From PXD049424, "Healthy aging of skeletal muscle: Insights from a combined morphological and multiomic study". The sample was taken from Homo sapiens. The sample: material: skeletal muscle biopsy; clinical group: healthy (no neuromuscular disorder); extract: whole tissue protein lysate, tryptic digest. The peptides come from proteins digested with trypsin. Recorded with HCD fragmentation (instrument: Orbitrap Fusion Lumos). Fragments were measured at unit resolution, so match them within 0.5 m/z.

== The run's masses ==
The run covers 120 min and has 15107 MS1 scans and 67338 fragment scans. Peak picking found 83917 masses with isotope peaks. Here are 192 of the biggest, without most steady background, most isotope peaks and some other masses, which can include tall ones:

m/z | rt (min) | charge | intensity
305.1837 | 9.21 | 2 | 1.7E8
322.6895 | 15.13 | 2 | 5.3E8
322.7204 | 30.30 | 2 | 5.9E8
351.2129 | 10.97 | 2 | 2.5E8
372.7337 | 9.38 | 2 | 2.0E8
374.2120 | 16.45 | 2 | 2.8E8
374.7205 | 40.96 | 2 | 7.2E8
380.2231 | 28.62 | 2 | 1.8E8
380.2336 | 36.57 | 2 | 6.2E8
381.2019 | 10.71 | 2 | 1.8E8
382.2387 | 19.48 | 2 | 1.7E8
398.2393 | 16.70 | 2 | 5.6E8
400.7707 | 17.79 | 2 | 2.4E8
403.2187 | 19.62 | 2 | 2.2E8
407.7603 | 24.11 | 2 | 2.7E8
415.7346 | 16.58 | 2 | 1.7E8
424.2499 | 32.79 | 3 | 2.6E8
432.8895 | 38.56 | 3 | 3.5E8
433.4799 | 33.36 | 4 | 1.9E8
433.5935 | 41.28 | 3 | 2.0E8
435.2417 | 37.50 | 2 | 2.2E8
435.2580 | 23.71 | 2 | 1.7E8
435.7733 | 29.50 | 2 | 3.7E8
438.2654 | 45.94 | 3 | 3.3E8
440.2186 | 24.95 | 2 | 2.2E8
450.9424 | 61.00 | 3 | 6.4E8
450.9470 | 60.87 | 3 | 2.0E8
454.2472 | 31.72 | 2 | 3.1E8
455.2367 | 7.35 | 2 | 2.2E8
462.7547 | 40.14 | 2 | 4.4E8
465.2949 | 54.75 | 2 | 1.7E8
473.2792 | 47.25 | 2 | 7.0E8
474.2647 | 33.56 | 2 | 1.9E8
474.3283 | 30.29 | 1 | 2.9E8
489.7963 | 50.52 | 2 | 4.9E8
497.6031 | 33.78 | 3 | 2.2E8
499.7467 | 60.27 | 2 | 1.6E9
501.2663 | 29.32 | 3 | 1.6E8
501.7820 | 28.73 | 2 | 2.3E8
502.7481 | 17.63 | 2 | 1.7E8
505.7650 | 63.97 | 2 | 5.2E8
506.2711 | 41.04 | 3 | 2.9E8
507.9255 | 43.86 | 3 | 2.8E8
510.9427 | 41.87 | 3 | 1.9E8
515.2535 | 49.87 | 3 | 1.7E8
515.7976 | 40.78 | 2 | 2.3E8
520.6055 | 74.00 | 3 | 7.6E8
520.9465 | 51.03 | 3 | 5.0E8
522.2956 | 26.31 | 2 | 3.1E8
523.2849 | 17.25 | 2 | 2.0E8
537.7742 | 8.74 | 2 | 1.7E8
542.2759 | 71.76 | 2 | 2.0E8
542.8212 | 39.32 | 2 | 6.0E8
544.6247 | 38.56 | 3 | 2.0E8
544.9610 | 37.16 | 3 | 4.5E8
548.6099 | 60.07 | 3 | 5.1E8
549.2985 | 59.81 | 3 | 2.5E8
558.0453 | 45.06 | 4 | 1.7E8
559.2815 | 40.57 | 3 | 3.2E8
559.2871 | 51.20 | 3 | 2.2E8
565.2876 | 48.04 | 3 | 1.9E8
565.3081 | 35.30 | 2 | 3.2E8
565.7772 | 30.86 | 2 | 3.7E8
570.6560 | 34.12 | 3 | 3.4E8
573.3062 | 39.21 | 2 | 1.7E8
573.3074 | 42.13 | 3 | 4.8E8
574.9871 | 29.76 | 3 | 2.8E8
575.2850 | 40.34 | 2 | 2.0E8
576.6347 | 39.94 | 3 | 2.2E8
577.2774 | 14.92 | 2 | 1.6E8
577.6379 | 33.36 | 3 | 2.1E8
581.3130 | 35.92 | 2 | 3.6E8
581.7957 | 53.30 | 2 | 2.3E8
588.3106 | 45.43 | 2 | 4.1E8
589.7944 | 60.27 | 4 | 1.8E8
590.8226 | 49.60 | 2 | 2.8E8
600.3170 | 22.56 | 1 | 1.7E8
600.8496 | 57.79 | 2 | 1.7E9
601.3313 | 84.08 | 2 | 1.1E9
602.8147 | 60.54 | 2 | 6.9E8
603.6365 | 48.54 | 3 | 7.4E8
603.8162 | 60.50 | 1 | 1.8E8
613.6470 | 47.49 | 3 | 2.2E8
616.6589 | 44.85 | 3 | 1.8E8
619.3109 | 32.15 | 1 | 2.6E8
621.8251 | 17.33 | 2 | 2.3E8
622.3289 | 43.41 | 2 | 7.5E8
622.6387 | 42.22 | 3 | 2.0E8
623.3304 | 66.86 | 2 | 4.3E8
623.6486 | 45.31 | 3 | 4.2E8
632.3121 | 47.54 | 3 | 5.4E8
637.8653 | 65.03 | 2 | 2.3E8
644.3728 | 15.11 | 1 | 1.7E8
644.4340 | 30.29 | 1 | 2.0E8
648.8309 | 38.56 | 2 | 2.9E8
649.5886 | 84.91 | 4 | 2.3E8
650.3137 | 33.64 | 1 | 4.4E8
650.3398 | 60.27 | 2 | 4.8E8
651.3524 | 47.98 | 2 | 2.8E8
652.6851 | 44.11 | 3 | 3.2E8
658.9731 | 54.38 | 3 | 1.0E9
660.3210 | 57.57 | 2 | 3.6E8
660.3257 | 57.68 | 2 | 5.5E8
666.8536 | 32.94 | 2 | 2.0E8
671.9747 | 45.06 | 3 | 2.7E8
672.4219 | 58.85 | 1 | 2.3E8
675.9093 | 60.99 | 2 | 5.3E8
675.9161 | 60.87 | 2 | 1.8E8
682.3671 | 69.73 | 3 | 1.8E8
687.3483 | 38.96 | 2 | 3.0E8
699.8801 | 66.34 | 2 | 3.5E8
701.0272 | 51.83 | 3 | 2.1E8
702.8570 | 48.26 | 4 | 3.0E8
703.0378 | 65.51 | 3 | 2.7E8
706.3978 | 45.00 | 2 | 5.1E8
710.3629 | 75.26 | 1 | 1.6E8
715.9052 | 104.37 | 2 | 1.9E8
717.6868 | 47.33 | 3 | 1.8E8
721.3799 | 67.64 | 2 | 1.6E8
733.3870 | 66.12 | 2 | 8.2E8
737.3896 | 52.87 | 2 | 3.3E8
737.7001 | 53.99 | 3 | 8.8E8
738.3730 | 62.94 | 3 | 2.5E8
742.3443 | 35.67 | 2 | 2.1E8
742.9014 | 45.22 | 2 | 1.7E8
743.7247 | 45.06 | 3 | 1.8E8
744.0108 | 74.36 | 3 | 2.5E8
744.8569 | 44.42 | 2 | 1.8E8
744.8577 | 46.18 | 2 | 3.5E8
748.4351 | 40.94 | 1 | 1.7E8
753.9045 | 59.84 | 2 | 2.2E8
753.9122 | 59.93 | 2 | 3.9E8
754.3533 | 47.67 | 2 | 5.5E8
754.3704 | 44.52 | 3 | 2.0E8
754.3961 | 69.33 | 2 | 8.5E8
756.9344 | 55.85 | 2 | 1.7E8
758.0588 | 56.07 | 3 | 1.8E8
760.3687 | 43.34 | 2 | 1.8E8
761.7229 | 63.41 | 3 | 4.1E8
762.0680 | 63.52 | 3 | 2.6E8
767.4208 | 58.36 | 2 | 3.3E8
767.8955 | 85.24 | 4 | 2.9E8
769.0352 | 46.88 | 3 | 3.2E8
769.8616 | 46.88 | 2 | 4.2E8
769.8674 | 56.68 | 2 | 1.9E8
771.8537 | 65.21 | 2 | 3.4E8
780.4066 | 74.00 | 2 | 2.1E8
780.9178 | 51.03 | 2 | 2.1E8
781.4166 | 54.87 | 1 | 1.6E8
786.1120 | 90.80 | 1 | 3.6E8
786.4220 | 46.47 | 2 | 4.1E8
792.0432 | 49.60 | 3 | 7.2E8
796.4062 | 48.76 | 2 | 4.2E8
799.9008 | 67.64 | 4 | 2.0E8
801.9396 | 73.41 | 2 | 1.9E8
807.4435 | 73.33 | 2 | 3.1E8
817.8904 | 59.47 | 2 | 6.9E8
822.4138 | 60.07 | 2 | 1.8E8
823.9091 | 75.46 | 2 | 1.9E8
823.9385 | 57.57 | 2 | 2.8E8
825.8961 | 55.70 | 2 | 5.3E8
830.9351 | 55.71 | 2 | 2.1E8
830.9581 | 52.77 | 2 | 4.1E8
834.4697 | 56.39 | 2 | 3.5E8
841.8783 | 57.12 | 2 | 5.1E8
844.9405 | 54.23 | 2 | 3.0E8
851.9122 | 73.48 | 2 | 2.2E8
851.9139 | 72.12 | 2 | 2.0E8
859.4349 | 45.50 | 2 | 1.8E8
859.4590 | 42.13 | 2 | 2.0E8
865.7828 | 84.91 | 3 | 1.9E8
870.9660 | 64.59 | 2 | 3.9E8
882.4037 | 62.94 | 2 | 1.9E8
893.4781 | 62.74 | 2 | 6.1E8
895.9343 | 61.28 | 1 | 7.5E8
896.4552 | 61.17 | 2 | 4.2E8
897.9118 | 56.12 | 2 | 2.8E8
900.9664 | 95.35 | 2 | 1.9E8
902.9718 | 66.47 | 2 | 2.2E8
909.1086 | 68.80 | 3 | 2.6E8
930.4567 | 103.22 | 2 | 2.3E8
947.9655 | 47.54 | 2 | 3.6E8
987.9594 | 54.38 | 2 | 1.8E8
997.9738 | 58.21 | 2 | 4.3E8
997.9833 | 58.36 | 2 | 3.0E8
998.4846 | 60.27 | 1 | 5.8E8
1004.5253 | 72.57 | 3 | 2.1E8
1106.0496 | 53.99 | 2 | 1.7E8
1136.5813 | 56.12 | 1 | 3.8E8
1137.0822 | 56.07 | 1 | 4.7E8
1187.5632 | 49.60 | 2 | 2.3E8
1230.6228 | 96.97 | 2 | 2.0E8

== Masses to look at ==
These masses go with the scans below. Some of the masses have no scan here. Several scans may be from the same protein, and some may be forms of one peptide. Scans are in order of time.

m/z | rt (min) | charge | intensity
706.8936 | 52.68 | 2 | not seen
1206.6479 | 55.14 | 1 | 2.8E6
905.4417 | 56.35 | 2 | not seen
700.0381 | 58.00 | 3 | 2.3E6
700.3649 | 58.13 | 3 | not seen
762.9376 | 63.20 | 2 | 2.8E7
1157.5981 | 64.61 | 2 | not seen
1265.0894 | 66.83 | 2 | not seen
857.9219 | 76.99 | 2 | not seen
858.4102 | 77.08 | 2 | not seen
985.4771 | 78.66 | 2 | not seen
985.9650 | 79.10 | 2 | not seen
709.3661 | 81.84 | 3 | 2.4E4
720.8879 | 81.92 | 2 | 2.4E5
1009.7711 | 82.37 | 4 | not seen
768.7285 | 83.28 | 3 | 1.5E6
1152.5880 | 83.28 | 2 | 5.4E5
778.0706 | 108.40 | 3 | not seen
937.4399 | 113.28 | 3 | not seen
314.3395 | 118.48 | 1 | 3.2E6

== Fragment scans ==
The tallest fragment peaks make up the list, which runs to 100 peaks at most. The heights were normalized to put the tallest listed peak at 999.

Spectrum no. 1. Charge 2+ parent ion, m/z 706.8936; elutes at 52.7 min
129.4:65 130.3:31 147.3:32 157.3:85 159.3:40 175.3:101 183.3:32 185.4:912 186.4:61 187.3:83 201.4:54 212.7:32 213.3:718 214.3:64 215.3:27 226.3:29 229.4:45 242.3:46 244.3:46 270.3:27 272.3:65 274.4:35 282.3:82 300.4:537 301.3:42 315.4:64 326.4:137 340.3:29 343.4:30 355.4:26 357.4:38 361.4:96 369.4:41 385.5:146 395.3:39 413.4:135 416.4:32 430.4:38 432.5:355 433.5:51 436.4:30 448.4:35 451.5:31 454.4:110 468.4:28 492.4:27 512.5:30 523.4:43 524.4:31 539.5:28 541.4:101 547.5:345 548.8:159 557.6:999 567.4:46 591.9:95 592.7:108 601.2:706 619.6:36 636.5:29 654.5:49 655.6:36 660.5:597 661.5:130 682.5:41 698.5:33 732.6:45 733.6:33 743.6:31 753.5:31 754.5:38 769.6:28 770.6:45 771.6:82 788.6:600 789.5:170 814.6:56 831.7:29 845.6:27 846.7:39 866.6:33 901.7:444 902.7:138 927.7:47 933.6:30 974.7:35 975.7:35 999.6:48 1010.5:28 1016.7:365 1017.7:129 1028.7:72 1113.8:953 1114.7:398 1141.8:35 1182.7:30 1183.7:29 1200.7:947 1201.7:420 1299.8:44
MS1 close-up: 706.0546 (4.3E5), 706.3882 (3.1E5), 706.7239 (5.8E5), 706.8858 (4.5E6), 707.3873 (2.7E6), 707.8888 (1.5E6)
Interpreted peaks: y1 +R 175.3, y2 +V 274.4, y3 +S 361.4, y4 +A 432.5, y5 +D 547.5, y6 +L 660.5, y7 +Q 788.6, y8 +L 901.7, y9 +D 1016.7, y10 +P 1113.8, y10(2+) 557.6, y11 +S 1200.7, y11(2+) 601.2, y12 +V 1299.8, b2 +LV 213.3, b3 +S 300.4, b5 +PD 512.5, b7 +LQ 753.5, b8 +L 866.6, y1-H2O 157.3, y3-H2O 343.4, y7-H2O 770.6, y7-NH3 771.6, y9-NH3 999.6, y11-H2O 1182.7, b3-H2O 282.3, a2 185.4, a3 272.3, a4 369.4, y4 iso1 433.5, y6 iso1 661.5, y7 iso1 789.5, y8 iso1 902.7, y9 iso1 1017.7, y10 iso1 1114.7, y11 iso1 1201.7
Proposed peptides:
1. LVSPDLQLDASVR | 0.99
From: Titin (TTN, Q8WZ42)

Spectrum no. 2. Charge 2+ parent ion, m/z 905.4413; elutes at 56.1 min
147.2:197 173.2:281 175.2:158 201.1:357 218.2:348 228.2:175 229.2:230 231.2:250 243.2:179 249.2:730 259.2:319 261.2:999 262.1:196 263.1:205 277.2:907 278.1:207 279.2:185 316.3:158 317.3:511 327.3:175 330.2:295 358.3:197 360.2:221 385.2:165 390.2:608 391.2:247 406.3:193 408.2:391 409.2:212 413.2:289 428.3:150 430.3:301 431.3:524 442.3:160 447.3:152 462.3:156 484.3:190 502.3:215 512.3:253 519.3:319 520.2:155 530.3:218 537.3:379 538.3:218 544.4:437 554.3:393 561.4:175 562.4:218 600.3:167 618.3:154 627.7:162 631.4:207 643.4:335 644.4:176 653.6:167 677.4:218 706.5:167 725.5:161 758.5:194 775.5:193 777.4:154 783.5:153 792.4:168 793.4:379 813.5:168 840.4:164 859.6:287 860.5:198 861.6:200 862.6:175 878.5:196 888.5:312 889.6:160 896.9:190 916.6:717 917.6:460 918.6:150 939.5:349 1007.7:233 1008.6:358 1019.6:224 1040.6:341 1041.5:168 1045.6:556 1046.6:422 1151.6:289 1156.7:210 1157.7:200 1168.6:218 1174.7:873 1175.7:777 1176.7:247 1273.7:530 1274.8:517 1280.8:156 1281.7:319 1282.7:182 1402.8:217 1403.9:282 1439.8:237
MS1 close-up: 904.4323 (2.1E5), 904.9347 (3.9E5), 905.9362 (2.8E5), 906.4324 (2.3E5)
Interpreted peaks: y1 +K 147.2, y2 +A 218.2, y3 +V 317.3, y5 +NI 544.4, y6 +V 643.4, y7 +N[+0.9840] 758.5, y8 +T 859.6, y9 +G 916.6, y10 +E 1045.6, y11 +E 1174.7, y12 +V 1273.7, y13 +E 1402.8, b2 +EF 277.2, b3 +M 408.2, b4 +E 537.3, b2-H2O 259.2, b3-H2O 390.2, b4-H2O 519.3, b5-H2O 618.3, a2 249.2, y4 or y8(2+) 430.3, y6 iso1 644.4, y8 iso1 860.5, y9 iso1 917.6, y10 iso1 1046.6, y11 iso1 1175.7, y12 iso1 1274.8
Proposed peptides:
1. EFMEVEEGTN[+0.9840]VNIVAK | 0.85
From: Titin (TTN, Q8WZ42)

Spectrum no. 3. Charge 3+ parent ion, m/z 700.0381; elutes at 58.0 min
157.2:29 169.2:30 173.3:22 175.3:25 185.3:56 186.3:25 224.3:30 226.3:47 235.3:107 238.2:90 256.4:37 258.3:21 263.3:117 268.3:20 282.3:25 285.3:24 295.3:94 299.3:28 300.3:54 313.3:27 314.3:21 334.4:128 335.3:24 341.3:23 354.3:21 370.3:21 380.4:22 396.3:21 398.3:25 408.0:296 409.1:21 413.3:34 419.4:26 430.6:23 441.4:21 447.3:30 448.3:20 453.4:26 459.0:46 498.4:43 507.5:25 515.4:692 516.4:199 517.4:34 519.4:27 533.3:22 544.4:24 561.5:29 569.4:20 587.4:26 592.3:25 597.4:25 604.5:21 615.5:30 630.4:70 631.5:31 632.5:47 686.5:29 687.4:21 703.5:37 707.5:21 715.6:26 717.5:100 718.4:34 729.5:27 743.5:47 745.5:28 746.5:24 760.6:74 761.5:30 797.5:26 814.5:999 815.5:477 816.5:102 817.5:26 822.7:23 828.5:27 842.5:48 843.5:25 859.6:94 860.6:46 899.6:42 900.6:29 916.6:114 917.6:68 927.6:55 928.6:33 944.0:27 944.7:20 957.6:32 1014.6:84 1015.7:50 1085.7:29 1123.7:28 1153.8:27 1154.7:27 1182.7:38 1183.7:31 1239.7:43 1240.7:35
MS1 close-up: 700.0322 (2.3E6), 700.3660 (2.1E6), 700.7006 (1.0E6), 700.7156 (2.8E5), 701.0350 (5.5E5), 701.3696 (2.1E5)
Interpreted peaks: y1 +R 175.3, y5 515.4, y6 +D 630.4, y7 +S 717.5, y8 +P 814.5, y8(2+) 408.0, y9 +L 927.6, y10 +S 1014.6, y11 +A 1085.7, y12 +P 1182.7, y13 +G 1239.7, b2 +VY 263.3, b3 +A 334.4, b4 +I 447.3, b5 +N 561.5, b6 +A 632.5, b7 +A 703.5, b9 +GV 859.6, b10 +G 916.6, y1-H2O 157.2, y8-NH3 797.5, b5-NH3 544.4, b6-NH3 615.5, b7-NH3 686.5, b8-NH3 743.5, b10-NH3 899.6, a2 235.3, y5 iso1 516.4, y6 iso1 631.5, y7 iso1 718.4, y8 iso1 815.5, b9 iso1 860.6, b10-NH3 iso1 900.6, b10 iso1 917.6, y9 iso1 928.6, y10 iso1 1015.7, y12 iso1 1183.7, y13 iso1 1240.7
Proposed peptides:
1. VYAINAAGVGPASLPSDPATAR | 0.99
From: Titin (TTN, Q8WZ42)

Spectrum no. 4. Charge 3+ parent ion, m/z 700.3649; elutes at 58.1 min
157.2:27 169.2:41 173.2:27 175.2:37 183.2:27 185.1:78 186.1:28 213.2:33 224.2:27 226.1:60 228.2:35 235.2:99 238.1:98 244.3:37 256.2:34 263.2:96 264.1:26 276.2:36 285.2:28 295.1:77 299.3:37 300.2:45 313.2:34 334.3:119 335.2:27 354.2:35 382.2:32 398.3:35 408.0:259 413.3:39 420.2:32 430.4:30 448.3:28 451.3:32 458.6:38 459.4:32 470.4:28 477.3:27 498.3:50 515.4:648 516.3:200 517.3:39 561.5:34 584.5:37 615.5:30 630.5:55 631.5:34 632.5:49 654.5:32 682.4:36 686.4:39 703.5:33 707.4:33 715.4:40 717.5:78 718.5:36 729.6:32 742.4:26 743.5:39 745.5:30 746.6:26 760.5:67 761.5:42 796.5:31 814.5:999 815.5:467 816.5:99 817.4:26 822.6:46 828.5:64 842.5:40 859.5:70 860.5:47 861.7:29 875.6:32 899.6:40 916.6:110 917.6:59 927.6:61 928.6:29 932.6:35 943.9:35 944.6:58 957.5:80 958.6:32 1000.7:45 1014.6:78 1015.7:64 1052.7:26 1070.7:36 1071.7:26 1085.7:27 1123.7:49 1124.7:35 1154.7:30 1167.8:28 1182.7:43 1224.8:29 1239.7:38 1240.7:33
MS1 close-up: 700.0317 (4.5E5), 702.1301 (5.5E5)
Interpreted peaks: y1 +R 175.2, y5 515.4, y6 +D 630.5, y7 +S 717.5, y8 +P 814.5, y8(2+) 408.0, y9 +L 927.6, y10 +S 1014.6, y11 +A 1085.7, y12 +P 1182.7, y13 +G 1239.7, b2 +VY 263.2, b3 +A 334.3, b5 +IN 561.5, b6 +A 632.5, b7 +A 703.5, b8 +G 760.5, b9 +V 859.5, b10 +G 916.6, y1-H2O 157.2, y2-H2O 228.2, y8-H2O 796.5, b7-NH3 686.4, b8-H2O 742.4, b8-NH3 743.5, b9-NH3 842.5, b10-NH3 899.6, a2 235.2, y5 iso1 516.3, y7 iso1 718.5, b8 iso1 761.5, y8 iso1 815.5, b9 iso1 860.5, b10 iso1 917.6, y9 iso1 928.6, y10 iso1 1015.7, y13 iso1 1240.7
Proposed peptides:
1. VYAINAAGVGPASLPSDPATAR picked at isotope +1 | 0.50
From: Titin (TTN, Q8WZ42), if the peptide is right

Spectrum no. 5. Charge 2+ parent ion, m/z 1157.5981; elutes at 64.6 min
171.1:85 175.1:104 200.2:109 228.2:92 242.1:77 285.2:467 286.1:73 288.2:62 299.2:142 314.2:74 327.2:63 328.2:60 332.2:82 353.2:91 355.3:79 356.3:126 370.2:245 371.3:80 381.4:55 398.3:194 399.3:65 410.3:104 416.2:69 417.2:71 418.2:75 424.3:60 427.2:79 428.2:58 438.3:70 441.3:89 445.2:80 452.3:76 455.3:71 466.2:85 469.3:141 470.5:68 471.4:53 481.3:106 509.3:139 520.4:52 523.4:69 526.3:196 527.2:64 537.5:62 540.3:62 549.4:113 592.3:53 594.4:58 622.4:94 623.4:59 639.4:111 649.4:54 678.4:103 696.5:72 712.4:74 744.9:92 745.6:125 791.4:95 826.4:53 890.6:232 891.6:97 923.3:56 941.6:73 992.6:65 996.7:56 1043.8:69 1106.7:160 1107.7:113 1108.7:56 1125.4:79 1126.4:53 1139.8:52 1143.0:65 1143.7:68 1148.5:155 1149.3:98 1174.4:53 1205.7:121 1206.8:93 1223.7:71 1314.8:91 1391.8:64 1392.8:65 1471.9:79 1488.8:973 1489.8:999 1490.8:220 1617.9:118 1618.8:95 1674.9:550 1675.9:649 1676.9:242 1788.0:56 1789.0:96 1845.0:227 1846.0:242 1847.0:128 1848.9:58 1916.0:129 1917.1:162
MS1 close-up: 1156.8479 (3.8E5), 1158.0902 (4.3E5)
Interpreted peaks: y1 +R 175.1, y3 +KD 418.2, y4 +M 549.4, y5 +E 678.4, y6 +I 791.4, y7 +V 890.6, y9 +TD 1106.7, y10 +V 1205.7, y12 +GE 1391.8, y13 +P 1488.8, y13(2+) 744.9, y15 +GE 1674.9, y16 +I 1788.0, y17 +G 1845.0, y18 +A 1916.0, b2 +AV 171.1, b3 +N 285.2, b4 +I 398.3, b5 +A 469.3, b6 +G 526.3, b7 +I 639.4, b8 +G 696.5, y13-NH3 1471.9, b4-NH3 381.4, b5-NH3 452.3, b6-NH3 509.3, b7-NH3 622.4, a4 370.2, a5 441.3, y14 or b17-H2O 1617.9, parent-H2O(2+) 1148.5, b4 iso1 399.3, b6 iso1 527.2, y7 iso1 891.6, y9 iso1 1107.7, y10 iso1 1206.8, y12 iso1 1392.8, y13 iso1 1489.8, y15 iso1 1675.9, y17 iso1 1846.0, y18 iso1 1917.1
Proposed peptides:
1. AVNIAGIGEPGEVTDVIEMKDR picked at isotope +1 | 0.99
From: Titin (TTN, Q8WZ42)

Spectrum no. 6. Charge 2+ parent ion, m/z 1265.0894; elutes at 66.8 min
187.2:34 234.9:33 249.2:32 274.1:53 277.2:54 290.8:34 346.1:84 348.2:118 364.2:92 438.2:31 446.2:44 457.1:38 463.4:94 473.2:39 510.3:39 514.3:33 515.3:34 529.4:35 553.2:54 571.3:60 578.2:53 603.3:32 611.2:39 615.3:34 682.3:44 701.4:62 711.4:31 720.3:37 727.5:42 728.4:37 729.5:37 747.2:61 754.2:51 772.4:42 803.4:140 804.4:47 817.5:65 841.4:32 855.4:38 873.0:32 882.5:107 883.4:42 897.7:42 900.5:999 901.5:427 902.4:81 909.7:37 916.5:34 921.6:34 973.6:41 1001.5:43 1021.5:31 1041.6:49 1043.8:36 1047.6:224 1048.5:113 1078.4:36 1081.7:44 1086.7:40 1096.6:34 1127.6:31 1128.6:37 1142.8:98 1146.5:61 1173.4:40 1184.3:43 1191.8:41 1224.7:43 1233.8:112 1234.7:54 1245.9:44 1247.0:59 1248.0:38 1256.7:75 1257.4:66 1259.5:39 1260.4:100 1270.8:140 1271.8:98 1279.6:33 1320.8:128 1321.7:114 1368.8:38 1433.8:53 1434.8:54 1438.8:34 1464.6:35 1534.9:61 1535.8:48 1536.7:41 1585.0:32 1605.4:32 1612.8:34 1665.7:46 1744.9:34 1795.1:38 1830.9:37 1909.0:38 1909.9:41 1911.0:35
Interpreted peaks: y4 348.2, y6 +DD 578.2, y8 +PK 803.4, y9 +P 900.5, y10 +F 1047.6, y11 +W 1233.8, y12 +S 1320.8, y13 +L 1433.8, y14 +T 1534.9, y16(2+) +QM 897.7, y17 +D 1909.0, b2 +FE 277.2, b3 +S 364.2, b10 1096.6, y9-H2O 882.5, b3-H2O 346.1, b6-H2O 603.3, b12-NH3 1279.6, b13-H2O 1464.6, b14-NH3 1612.8, a2 249.2, y5 or b4 463.4, y8 iso1 804.4, y9 iso1 901.5, y10 iso1 1048.5, y11 iso1 1234.7, y12 iso1 1321.7, y13 iso1 1434.8, y14 iso1 1535.8, y17 iso1 1909.9
Proposed peptides:
1. FESVSADQMTLSWFPPKDDGGSK | 0.99
From: Titin (TTN, Q8WZ42)

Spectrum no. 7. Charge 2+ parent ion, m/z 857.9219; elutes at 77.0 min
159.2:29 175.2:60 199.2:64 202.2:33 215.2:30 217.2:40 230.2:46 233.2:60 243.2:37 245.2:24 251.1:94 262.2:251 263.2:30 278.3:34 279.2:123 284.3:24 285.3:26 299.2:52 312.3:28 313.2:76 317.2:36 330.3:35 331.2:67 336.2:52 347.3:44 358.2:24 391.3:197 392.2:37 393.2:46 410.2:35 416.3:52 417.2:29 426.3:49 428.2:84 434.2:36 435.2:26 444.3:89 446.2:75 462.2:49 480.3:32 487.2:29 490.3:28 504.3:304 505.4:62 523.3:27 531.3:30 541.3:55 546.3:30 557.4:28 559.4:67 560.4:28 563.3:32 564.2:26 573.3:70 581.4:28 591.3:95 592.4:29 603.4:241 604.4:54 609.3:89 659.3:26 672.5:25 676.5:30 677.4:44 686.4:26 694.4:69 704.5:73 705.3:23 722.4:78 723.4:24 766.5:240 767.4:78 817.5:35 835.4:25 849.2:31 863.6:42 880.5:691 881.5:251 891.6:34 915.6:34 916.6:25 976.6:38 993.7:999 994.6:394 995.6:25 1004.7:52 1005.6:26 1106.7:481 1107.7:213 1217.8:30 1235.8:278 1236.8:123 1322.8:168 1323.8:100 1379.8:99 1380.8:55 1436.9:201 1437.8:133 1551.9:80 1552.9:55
Interpreted peaks: y1 +R 175.2, y2 +S 262.2, y3 +E 391.3, y4 +L 504.3, y5 +V 603.4, y6 +Y 766.5, y7 +N 880.5, y8 +I 993.7, y9 +I 1106.7, y10 +E 1235.8, y11 +S 1322.8, y12 +G 1379.8, y13 +G 1436.9, y14 +D 1551.9, b2 +YD 279.2, b3 +G 336.2, b4 +G 393.2, b5 +S 480.3, b6 +E 609.3, b7 +I 722.4, b8 +I 835.4, y2-NH3 245.2, y7-NH3 863.6, y8-NH3 976.6, y10-H2O 1217.8, b5-H2O 462.2, b6-H2O 591.3, b7-H2O 704.5, b8-H2O 817.5, a2 251.1, a6 581.4, a7 694.4, y3 iso1 392.2, y4 iso1 505.4, b6-H2O iso1 592.4, y5 iso1 604.4, b7-H2O iso1 705.3, b7 iso1 723.4, y6 iso1 767.4, y7 iso1 881.5, y8 iso1 994.6, y9 iso1 1107.7, y10 iso1 1236.8, y11 iso1 1323.8, y12 iso1 1380.8, y13 iso1 1437.8, y14 iso1 1552.9
Proposed peptides:
1. YDGGSEIINYVLESR | 0.99
From: Titin (TTN, Q8WZ42)

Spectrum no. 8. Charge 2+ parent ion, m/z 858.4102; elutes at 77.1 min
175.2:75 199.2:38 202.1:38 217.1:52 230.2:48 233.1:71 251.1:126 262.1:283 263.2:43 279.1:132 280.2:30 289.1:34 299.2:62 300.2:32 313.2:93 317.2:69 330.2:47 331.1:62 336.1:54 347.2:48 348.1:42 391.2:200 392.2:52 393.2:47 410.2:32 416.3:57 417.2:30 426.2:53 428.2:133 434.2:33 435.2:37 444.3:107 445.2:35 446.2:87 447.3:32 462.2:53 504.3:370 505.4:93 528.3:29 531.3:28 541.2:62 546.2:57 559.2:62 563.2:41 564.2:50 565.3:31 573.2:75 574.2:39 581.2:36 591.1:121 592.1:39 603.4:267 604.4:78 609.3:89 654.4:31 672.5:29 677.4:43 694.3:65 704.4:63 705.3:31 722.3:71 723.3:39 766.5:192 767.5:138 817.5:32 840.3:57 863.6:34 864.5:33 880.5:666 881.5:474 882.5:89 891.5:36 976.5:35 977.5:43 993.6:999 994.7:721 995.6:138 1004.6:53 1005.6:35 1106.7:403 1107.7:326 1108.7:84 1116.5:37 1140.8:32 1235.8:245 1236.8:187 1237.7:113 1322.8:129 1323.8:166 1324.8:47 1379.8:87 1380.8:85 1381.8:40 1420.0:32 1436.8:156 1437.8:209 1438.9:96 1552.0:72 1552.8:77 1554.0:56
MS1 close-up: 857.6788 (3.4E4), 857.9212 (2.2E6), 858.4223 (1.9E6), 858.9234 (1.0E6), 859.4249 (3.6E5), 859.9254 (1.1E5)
Against scan 7, the neutral mass is about 0.98 Da heavier. The peaks in common include that scan's b4, b6, b7, y1, y3, y4, y5 and y6.
Interpreted peaks: y1 +R 175.2, y3 +ES 391.2, y4 +L 504.3, y5 +V 603.4, y6 +Y 766.5, y7 +N[+0.9840] 881.5, y9 +II 1107.7, y11 +SE 1323.8, y13 +GG 1437.8, y14 +D 1552.8, b2 +YD 279.1, b3 +G 336.1, b4 +G 393.2, b6 +SE 609.3, b7 +I 722.3, y7-H2O 863.6, y8-H2O 976.5, y8-NH3 977.5, b5-H2O 462.2, b6-H2O 591.1, b7-H2O 704.4, b8-H2O 817.5, b13-H2O 1436.8, a2 251.1, a6 581.2, a7 694.3, y2 or b2-NH3 262.1, y3 iso1 392.2, y4 iso1 505.4, b6-H2O iso1 592.1, y5 iso1 604.4, b7-H2O iso1 705.3, b7 iso1 723.3, y7 iso1 882.5, y9 iso1 1108.7, y11 iso1 1324.8, y13 iso1 1438.9
Proposed peptides:
1. YDGGSEIIN[+0.9840]YVLESR | 0.95
From: Titin (TTN, Q8WZ42)

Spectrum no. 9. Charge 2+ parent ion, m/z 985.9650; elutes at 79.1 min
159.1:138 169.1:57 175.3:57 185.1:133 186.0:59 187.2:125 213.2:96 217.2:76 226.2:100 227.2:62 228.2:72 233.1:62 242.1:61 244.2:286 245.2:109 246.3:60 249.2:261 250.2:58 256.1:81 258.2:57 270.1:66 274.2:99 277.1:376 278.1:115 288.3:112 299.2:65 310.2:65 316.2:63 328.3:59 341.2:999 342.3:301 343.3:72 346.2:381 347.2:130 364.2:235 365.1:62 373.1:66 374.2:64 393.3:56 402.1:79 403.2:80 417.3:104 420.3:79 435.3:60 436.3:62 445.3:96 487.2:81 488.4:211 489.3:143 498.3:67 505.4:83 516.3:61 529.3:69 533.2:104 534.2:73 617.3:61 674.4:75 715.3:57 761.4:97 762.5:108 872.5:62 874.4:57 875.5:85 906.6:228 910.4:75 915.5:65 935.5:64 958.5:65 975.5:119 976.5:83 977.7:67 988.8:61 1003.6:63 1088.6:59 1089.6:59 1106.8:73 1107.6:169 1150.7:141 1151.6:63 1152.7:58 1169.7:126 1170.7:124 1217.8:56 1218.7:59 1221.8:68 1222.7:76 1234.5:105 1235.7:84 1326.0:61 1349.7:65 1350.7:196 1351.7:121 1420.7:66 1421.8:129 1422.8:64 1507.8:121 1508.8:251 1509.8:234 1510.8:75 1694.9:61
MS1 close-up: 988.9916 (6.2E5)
Relative to scan 6, the neutral mass is about 558.25 Da lighter. Shared peaks include that scan's b2 and b3. Moved by the same mass: scan 6's y17 to 1350.7 (y11 here).
Interpreted peaks: y2 +PK 244.2, y3 +P 341.2, y4 +F 488.4, y5 +W 674.4, y6 +S 761.4, y7 +L 874.4, y8 +T 975.5, y10 +Q[+0.9840]M 1235.7, y11 +D 1350.7, y12 +A 1421.8, y13 +S 1508.8, y15 +SV 1694.9, b2 +FE 277.1, b3 +S 364.2, y2-H2O 226.2, y8-NH3 958.5, y9-H2O 1088.6, y10-NH3 1218.7, b3-H2O 346.2, b4-H2O 445.3, a2 249.2, a4 435.3, immonium W 159.1, b3 iso1 365.1, y8 iso1 976.5, y11 iso1 1351.7, y12 iso1 1422.8, y13 iso1 1509.8
Proposed peptides:
1. FESVSADQ[+0.9840]MTLSWFPPK | 0.55
2. FESVSADQMTLSWFPPK picked at isotope +1 | 0.10
From: Titin (TTN, Q8WZ42), if the peptide is right

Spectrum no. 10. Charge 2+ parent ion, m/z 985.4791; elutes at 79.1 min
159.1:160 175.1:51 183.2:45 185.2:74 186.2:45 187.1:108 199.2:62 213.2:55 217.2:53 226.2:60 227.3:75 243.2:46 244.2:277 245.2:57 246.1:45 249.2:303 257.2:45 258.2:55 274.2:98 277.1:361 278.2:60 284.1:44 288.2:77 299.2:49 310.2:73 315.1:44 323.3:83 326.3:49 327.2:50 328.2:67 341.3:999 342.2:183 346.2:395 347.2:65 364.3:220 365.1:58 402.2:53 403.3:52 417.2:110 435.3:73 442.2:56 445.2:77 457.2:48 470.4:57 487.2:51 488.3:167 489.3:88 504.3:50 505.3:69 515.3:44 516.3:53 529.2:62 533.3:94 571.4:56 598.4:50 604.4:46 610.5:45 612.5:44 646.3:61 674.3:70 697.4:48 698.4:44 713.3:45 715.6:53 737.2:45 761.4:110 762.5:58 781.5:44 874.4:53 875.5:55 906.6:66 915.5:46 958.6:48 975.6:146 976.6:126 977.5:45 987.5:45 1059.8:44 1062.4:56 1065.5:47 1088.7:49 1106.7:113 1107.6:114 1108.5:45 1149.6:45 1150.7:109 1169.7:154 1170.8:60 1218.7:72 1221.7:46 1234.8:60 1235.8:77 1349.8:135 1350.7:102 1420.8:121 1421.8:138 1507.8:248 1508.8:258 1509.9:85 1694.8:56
Relative to scan 6, this peptide measures about 559.22 Da lighter. Recurring here: that scan's b2 and b3. Shifted by that mass: scan 6's y8 to 244.2 (y2 here), y9 to 341.3 (y3 here), y10 to 488.3 (y4 here), y12 to 761.4 (y6 here), y14 to 975.6 (y8 here).
Interpreted peaks: y2 +PK 244.2, y3 +P 341.3, y4 +F 488.3, y6 +SW 761.4, y8 +TL 975.6, y9 +M 1106.7, y10 +Q 1234.8, y11 +D 1349.8, y12 +A 1420.8, y13 +S 1507.8, b2 +FE 277.1, b3 +S 364.3, y2-H2O 226.2, y3-H2O 323.3, y4-H2O 470.4, y8-NH3 958.6, y9-H2O 1088.7, b3-H2O 346.2, b4-H2O 445.2, b5-NH3 533.3, a2 249.2, a4 435.3, immonium W 159.1, b3 iso1 365.1, y6 iso1 762.5, y11 iso1 1350.7, y13 iso1 1508.8
Proposed peptides:
1. FESVSADQMTLSWFPPK | 0.90
From: Titin (TTN, Q8WZ42)

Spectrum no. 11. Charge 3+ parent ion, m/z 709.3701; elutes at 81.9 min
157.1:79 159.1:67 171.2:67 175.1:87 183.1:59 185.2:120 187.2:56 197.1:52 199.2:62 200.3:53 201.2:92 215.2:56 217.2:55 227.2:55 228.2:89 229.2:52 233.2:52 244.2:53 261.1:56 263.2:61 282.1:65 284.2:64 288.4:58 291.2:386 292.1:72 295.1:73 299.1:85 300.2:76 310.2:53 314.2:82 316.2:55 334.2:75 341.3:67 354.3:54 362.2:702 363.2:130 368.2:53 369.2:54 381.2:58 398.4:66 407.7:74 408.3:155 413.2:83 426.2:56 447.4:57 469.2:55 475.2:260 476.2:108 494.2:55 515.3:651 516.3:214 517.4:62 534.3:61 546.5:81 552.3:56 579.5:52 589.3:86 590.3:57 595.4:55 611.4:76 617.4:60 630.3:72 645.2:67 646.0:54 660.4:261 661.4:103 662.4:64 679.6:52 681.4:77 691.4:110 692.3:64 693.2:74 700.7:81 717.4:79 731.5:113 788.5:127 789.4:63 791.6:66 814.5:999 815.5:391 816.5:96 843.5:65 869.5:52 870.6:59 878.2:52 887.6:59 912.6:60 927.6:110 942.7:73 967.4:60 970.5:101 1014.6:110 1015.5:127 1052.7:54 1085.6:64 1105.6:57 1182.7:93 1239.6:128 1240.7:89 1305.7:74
Compared with scan 3, this peptide measures about 28.00 Da heavier. Shared peaks include scan 3's y6, y7, y8, y9, y10, y11, y12 and y13. Moved by the same mass: scan 3's b2 to 291.2, b3 to 362.2, b4 to 475.2, b5 to 589.3, b6 to 660.4.
Interpreted peaks: y1 +R 175.1, y5 515.3, y6 +D 630.3, y7 +S 717.4, y8 +P 814.5, y9 +L 927.6, y10 +S 1014.6, y11 +A 1085.6, y12 +P 1182.7, y13 +G 1239.6, b2 +[+27.9949]-VY 291.2, b3 +A 362.2, b4 +I 475.2, b5 +N 589.3, b6 +A 660.4, b7 +A 731.5, b8 +G 788.5, b9 +V 887.6, y2-H2O 228.2, b9-H2O 869.5, a2 263.2, b3 iso1 363.2, b4 iso1 476.2, y5 iso1 516.3, b6 iso1 661.4, b8 iso1 789.4, y8 iso1 815.5, y13 iso1 1240.7
Proposed peptides:
1. [+27.9949]-VYAINAAGVGPASLPSDPATAR | 0.90
From: Titin (TTN, Q8WZ42)

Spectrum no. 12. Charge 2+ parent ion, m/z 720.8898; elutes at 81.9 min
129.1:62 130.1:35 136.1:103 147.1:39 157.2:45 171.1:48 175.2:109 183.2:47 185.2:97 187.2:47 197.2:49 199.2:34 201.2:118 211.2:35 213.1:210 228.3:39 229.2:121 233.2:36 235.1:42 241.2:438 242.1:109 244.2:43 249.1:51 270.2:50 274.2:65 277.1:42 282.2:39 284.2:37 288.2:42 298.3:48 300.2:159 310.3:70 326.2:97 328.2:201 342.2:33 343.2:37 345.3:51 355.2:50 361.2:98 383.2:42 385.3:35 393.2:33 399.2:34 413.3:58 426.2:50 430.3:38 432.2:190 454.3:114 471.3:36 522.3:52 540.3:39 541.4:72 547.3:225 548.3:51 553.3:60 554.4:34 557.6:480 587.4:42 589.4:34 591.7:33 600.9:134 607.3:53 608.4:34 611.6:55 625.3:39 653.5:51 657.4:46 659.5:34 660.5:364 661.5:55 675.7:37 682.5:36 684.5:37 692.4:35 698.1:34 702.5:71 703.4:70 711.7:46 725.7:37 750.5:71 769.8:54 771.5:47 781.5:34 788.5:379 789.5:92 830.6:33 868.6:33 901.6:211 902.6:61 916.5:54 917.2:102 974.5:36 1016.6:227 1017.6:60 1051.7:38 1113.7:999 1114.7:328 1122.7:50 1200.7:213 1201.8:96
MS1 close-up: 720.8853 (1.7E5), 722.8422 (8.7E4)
Compared with scan 1, the neutral mass is about 27.99 Da heavier. The peaks in common include scan 1's y6, y7, y8, y9, y10, y10(2+), y11 and y11(2+). Moved by the same mass: scan 1's b2 to 241.2, b3 to 328.2, b5 to 540.3, b7 to 781.5.
Interpreted peaks: y1 +R 175.2, y2 +V 274.2, y3 +S 361.2, y4 +A 432.2, y5 +D 547.3, y6 +L 660.5, y7 +Q 788.5, y8 +L 901.6, y9 +D 1016.6, y10 +P 1113.7, y10(2+) 557.6, y11 +S 1200.7, y11(2+) 600.9, b2 +[+27.9949]-LV 241.2, b3 +S 328.2, b5 +PD 540.3, b6 +L 653.5, b7 +Q 781.5, y1-H2O 157.2, y3-H2O 343.2, y7-NH3 771.5, b3-H2O 310.3, b5-H2O 522.3, a2 213.1, a3 300.2, y5 iso1 548.3, y6 iso1 661.5, y7 iso1 789.5, y8 iso1 902.6, y9 iso1 1017.6, y10 iso1 1114.7, y11 iso1 1201.8
Proposed peptides:
1. [+27.9949]-LVSPDLQLDASVR | 0.85
From: Titin (TTN, Q8WZ42)

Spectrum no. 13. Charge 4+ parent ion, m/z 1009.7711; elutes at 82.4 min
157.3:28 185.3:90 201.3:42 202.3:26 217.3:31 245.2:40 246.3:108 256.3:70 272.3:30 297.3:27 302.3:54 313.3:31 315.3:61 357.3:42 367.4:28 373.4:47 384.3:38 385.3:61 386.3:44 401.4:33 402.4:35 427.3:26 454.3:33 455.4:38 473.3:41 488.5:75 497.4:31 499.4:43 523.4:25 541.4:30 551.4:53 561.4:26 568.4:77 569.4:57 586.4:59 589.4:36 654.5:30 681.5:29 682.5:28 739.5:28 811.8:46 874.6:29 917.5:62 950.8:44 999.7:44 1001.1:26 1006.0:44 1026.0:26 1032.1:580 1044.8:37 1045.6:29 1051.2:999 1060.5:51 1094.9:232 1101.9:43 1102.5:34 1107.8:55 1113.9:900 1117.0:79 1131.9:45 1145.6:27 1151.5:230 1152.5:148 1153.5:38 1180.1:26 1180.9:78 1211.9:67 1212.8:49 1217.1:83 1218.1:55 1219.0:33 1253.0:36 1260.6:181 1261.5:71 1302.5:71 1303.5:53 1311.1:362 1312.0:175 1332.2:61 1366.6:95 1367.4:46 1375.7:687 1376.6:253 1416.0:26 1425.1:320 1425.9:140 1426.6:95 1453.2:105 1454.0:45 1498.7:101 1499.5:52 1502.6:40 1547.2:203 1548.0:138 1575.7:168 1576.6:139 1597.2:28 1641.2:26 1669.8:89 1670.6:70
Interpreted peaks: y2 +VK 246.3, y4 +LE 488.5, y10 1211.9, y21(2+) 1217.1, y22(2+) +S 1260.6, y23(2+) +T 1311.1, y24(2+) +E 1375.7, y25(2+) +V 1425.1, y26(2+) +F 1498.7, y27(2+) +P 1547.2, y28(2+) +G 1575.7, y29(2+) +M 1641.2, y30(2+) +G 1669.8, b2 +IA 185.3, b3 +A 256.3, b4 +E 385.3, b5 +N 499.4, y24-H2O(2+) 1366.6, b6-H2O 568.4, b7-H2O 681.5, a2 157.3, y10 iso1 1212.8
Proposed peptides:
1. IAAENSIGMGPFVETSEALVIREPITVPERPEDLEVK | 0.90
From: Titin (TTN, Q8WZ42)

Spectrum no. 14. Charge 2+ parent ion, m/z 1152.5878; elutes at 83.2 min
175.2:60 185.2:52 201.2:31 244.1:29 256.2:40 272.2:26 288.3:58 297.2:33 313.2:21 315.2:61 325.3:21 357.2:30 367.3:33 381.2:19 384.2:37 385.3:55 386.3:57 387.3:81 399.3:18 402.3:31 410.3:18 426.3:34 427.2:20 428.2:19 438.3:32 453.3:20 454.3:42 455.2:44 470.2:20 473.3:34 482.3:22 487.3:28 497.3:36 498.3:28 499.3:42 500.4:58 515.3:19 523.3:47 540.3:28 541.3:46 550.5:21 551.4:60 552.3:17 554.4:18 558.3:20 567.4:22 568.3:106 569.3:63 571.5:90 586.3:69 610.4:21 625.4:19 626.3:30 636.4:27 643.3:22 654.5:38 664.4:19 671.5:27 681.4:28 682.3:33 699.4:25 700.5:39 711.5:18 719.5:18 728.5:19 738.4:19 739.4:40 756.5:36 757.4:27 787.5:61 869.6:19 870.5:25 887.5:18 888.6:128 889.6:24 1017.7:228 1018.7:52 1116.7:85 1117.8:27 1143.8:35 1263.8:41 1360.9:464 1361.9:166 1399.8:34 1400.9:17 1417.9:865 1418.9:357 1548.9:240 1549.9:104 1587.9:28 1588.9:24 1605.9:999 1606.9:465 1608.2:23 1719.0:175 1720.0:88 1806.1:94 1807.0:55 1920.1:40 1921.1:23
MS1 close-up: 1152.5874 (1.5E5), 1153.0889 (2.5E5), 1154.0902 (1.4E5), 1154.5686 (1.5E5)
Relative to scan 13, the neutral mass is about 1731.89 Da lighter. Recurring here: that scan's b2, b3, b4 and b5.
Interpreted peaks: y1 +R 175.2, y2 +I 288.3, y3 +V 387.3, y4 +L 500.4, y5 +A 571.5, y6 +E 700.5, y7 +S 787.5, y8 +T 888.6, y9 +E 1017.7, y10 +V 1116.7, y11 +F 1263.8, y12 +P 1360.9, y13 +G 1417.9, y14 +M 1548.9, y15 +G 1605.9, y16 +I 1719.0, y17 +S 1806.1, y18 +N 1920.1, b2 +IA 185.2, b3 +A 256.2, b4 +E 385.3, b5 +N 499.3, b6 +S 586.3, b7 +I 699.4, b8 +G 756.5, b9 +M 887.5, b4-H2O 367.3, b5-NH3 482.3, b6-H2O 568.3, b7-H2O 681.4, b7-NH3 682.3, b8-H2O 738.4, b8-NH3 739.4, a4 357.2, a7 671.5, parent-H2O(2+) 1143.8, y8 iso1 889.6, y9 iso1 1018.7, y10 iso1 1117.8, y12 iso1 1361.9, y13 iso1 1418.9, y14 iso1 1549.9, y15 iso1 1606.9, y16 iso1 1720.0, y17 iso1 1807.0, y18 iso1 1921.1
Proposed peptides:
1. IAAENSIGMGPFVETSEALVIR | 0.90
From: Titin (TTN, Q8WZ42)

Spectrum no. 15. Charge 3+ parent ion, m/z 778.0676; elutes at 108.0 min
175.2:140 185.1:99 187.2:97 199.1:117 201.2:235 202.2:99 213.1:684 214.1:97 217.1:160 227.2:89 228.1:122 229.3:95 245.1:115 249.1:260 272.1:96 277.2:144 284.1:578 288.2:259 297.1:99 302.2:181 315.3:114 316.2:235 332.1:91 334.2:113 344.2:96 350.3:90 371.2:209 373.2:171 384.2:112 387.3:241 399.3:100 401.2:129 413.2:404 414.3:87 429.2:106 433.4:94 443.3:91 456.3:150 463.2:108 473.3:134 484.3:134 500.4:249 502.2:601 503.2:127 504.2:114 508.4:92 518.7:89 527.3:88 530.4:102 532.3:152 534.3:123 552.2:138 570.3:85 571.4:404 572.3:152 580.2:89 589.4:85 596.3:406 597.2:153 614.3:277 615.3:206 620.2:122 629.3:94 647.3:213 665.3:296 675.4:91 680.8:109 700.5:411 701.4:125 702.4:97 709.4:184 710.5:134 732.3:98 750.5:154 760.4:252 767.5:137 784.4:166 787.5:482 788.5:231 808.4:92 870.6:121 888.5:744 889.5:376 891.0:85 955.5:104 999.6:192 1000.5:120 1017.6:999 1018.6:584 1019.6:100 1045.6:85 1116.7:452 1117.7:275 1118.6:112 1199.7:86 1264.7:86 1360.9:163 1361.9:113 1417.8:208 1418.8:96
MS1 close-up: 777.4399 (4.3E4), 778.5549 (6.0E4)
Relative to scan 14, this peptide measures about 28.02 Da heavier. Shared peaks include that scan's y5, y6, y7, y8, y9, y10, y12 and y13. Moved by the same mass: scan 14's b2 to 213.1, b3 to 284.1, b4 to 413.2, b5 to 527.3, b6 to 614.3.
Interpreted peaks: y1 +R 175.2, y2 +I 288.2, y3 +V 387.3, y4 +L 500.4, y5 +A 571.4, y6 +E 700.5, y7 +S 787.5, y8 +T 888.5, y9 +E 1017.6, y10 +V 1116.7, y12 +PF 1360.9, y13 +G 1417.8, b2 +[+27.9949]-IA 213.1, b3 +A 284.1, b4 +E 413.2, b5 +N 527.3, b6 +S 614.3, b8 +IG 784.4, y8-H2O 870.6, b6-H2O 596.3, a2 185.1, y13(2+) or b7-H2O 709.4, b4 iso1 414.3, y5 iso1 572.3, b6-H2O iso1 597.2, y6 iso1 701.4, y7 iso1 788.5, y8 iso1 889.5, y9 iso1 1018.6, y10 iso1 1117.7, y12 iso1 1361.9, y13 iso1 1418.8
Proposed peptides:
1. [+27.9949]-IAAENSIGMGPFVETSEALVIR | 0.85
From: Titin (TTN, Q8WZ42)

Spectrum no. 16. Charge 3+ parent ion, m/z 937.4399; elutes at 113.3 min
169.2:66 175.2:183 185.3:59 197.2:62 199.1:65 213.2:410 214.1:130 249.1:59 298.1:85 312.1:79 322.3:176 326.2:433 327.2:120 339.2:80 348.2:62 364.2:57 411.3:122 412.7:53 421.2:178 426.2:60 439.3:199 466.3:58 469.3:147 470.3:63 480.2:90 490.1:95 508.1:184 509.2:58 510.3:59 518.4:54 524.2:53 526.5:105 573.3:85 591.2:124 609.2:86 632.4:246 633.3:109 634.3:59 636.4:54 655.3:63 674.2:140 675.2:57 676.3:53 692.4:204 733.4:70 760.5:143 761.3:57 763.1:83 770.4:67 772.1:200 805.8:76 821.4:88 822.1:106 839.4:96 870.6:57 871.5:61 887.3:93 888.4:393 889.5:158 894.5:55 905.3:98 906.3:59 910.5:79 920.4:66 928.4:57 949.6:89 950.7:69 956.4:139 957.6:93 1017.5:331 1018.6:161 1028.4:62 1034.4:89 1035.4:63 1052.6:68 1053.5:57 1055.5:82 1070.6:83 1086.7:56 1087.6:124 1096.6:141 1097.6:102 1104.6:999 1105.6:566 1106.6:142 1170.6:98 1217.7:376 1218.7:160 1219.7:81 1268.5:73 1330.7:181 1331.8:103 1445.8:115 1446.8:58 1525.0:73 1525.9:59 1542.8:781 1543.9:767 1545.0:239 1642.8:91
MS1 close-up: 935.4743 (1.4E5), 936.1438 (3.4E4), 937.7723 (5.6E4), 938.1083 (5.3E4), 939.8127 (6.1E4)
Interpreted peaks: y1 +R 175.2, y2 +F 322.3, y3 +F 469.3, y4 +Y 632.4, y5 +Q 760.5, y6 +Q 888.4, y7 +E 1017.5, y8 +S 1104.6, y9 +L 1217.7, y10 +L 1330.7, y11 +D 1445.8, y12 +P 1542.8, y12(2+) 772.1, y13(2+) +V 821.4, b4 426.2, b10 1070.6, b12 +VV 1268.5, y8-NH3 1087.6, y12-H2O(2+) 763.1, b2-NH3 197.2, y3 iso1 470.3, y4 iso1 633.3, y5 iso1 761.3, y6 iso1 889.5, y7 iso1 1018.6, y8 iso1 1105.6, y9 iso1 1218.7, y10 iso1 1331.8, y11 iso1 1446.8, y12 iso1 1543.9
Proposed peptides:
1. VNPDC[+47.9847]GSTTFVVPDLLSEQQYFFR | 0.85
From: Titin (TTN, Q8WZ42)

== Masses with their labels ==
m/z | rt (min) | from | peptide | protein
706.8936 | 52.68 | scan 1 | LVSPDLQLDASVR | TTN
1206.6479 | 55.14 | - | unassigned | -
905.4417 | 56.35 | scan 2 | EFMEVEEGTN[+0.9840]VNIVAK | TTN
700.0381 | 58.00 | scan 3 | VYAINAAGVGPASLPSDPATAR | TTN
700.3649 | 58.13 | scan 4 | VYAINAAGVGPASLPSDPATAR picked at isotope +1 (uncertain) | TTN, if the peptide is right
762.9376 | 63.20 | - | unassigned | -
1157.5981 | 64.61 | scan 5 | AVNIAGIGEPGEVTDVIEMKDR picked at isotope +1 | TTN
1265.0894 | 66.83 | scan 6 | FESVSADQMTLSWFPPKDDGGSK | TTN
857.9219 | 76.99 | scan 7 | YDGGSEIINYVLESR | TTN
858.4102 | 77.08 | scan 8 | YDGGSEIIN[+0.9840]YVLESR | TTN
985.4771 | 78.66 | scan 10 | FESVSADQMTLSWFPPK | TTN
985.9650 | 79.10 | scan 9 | FESVSADQ[+0.9840]MTLSWFPPK (uncertain) | TTN, if the peptide is right
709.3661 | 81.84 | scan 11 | [+27.9949]-VYAINAAGVGPASLPSDPATAR | TTN
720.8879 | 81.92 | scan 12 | [+27.9949]-LVSPDLQLDASVR | TTN
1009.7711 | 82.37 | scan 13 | IAAENSIGMGPFVETSEALVIREPITVPERPEDLEVK | TTN
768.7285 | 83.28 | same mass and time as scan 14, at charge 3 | IAAENSIGMGPFVETSEALVIR | TTN
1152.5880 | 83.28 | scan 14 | IAAENSIGMGPFVETSEALVIR | TTN
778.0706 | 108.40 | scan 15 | [+27.9949]-IAAENSIGMGPFVETSEALVIR | TTN
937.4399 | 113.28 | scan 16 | VNPDC[+47.9847]GSTTFVVPDLLSEQQYFFR | TTN
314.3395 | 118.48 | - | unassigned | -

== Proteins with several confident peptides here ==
- Scans 1, 2, 3, 5, 6, 7, 8, 10, 11, 12, 13, 14, 15 and 16: 10 peptides of Titin (TTN, Q8WZ42). These scans cover residues 16888-16911, 17051-17066, 17153-17175, 17322-17343, 17424-17458, 17617-17653 and 17669-17683 of its 34350 residues. Scans 4 and 9 may belong here too.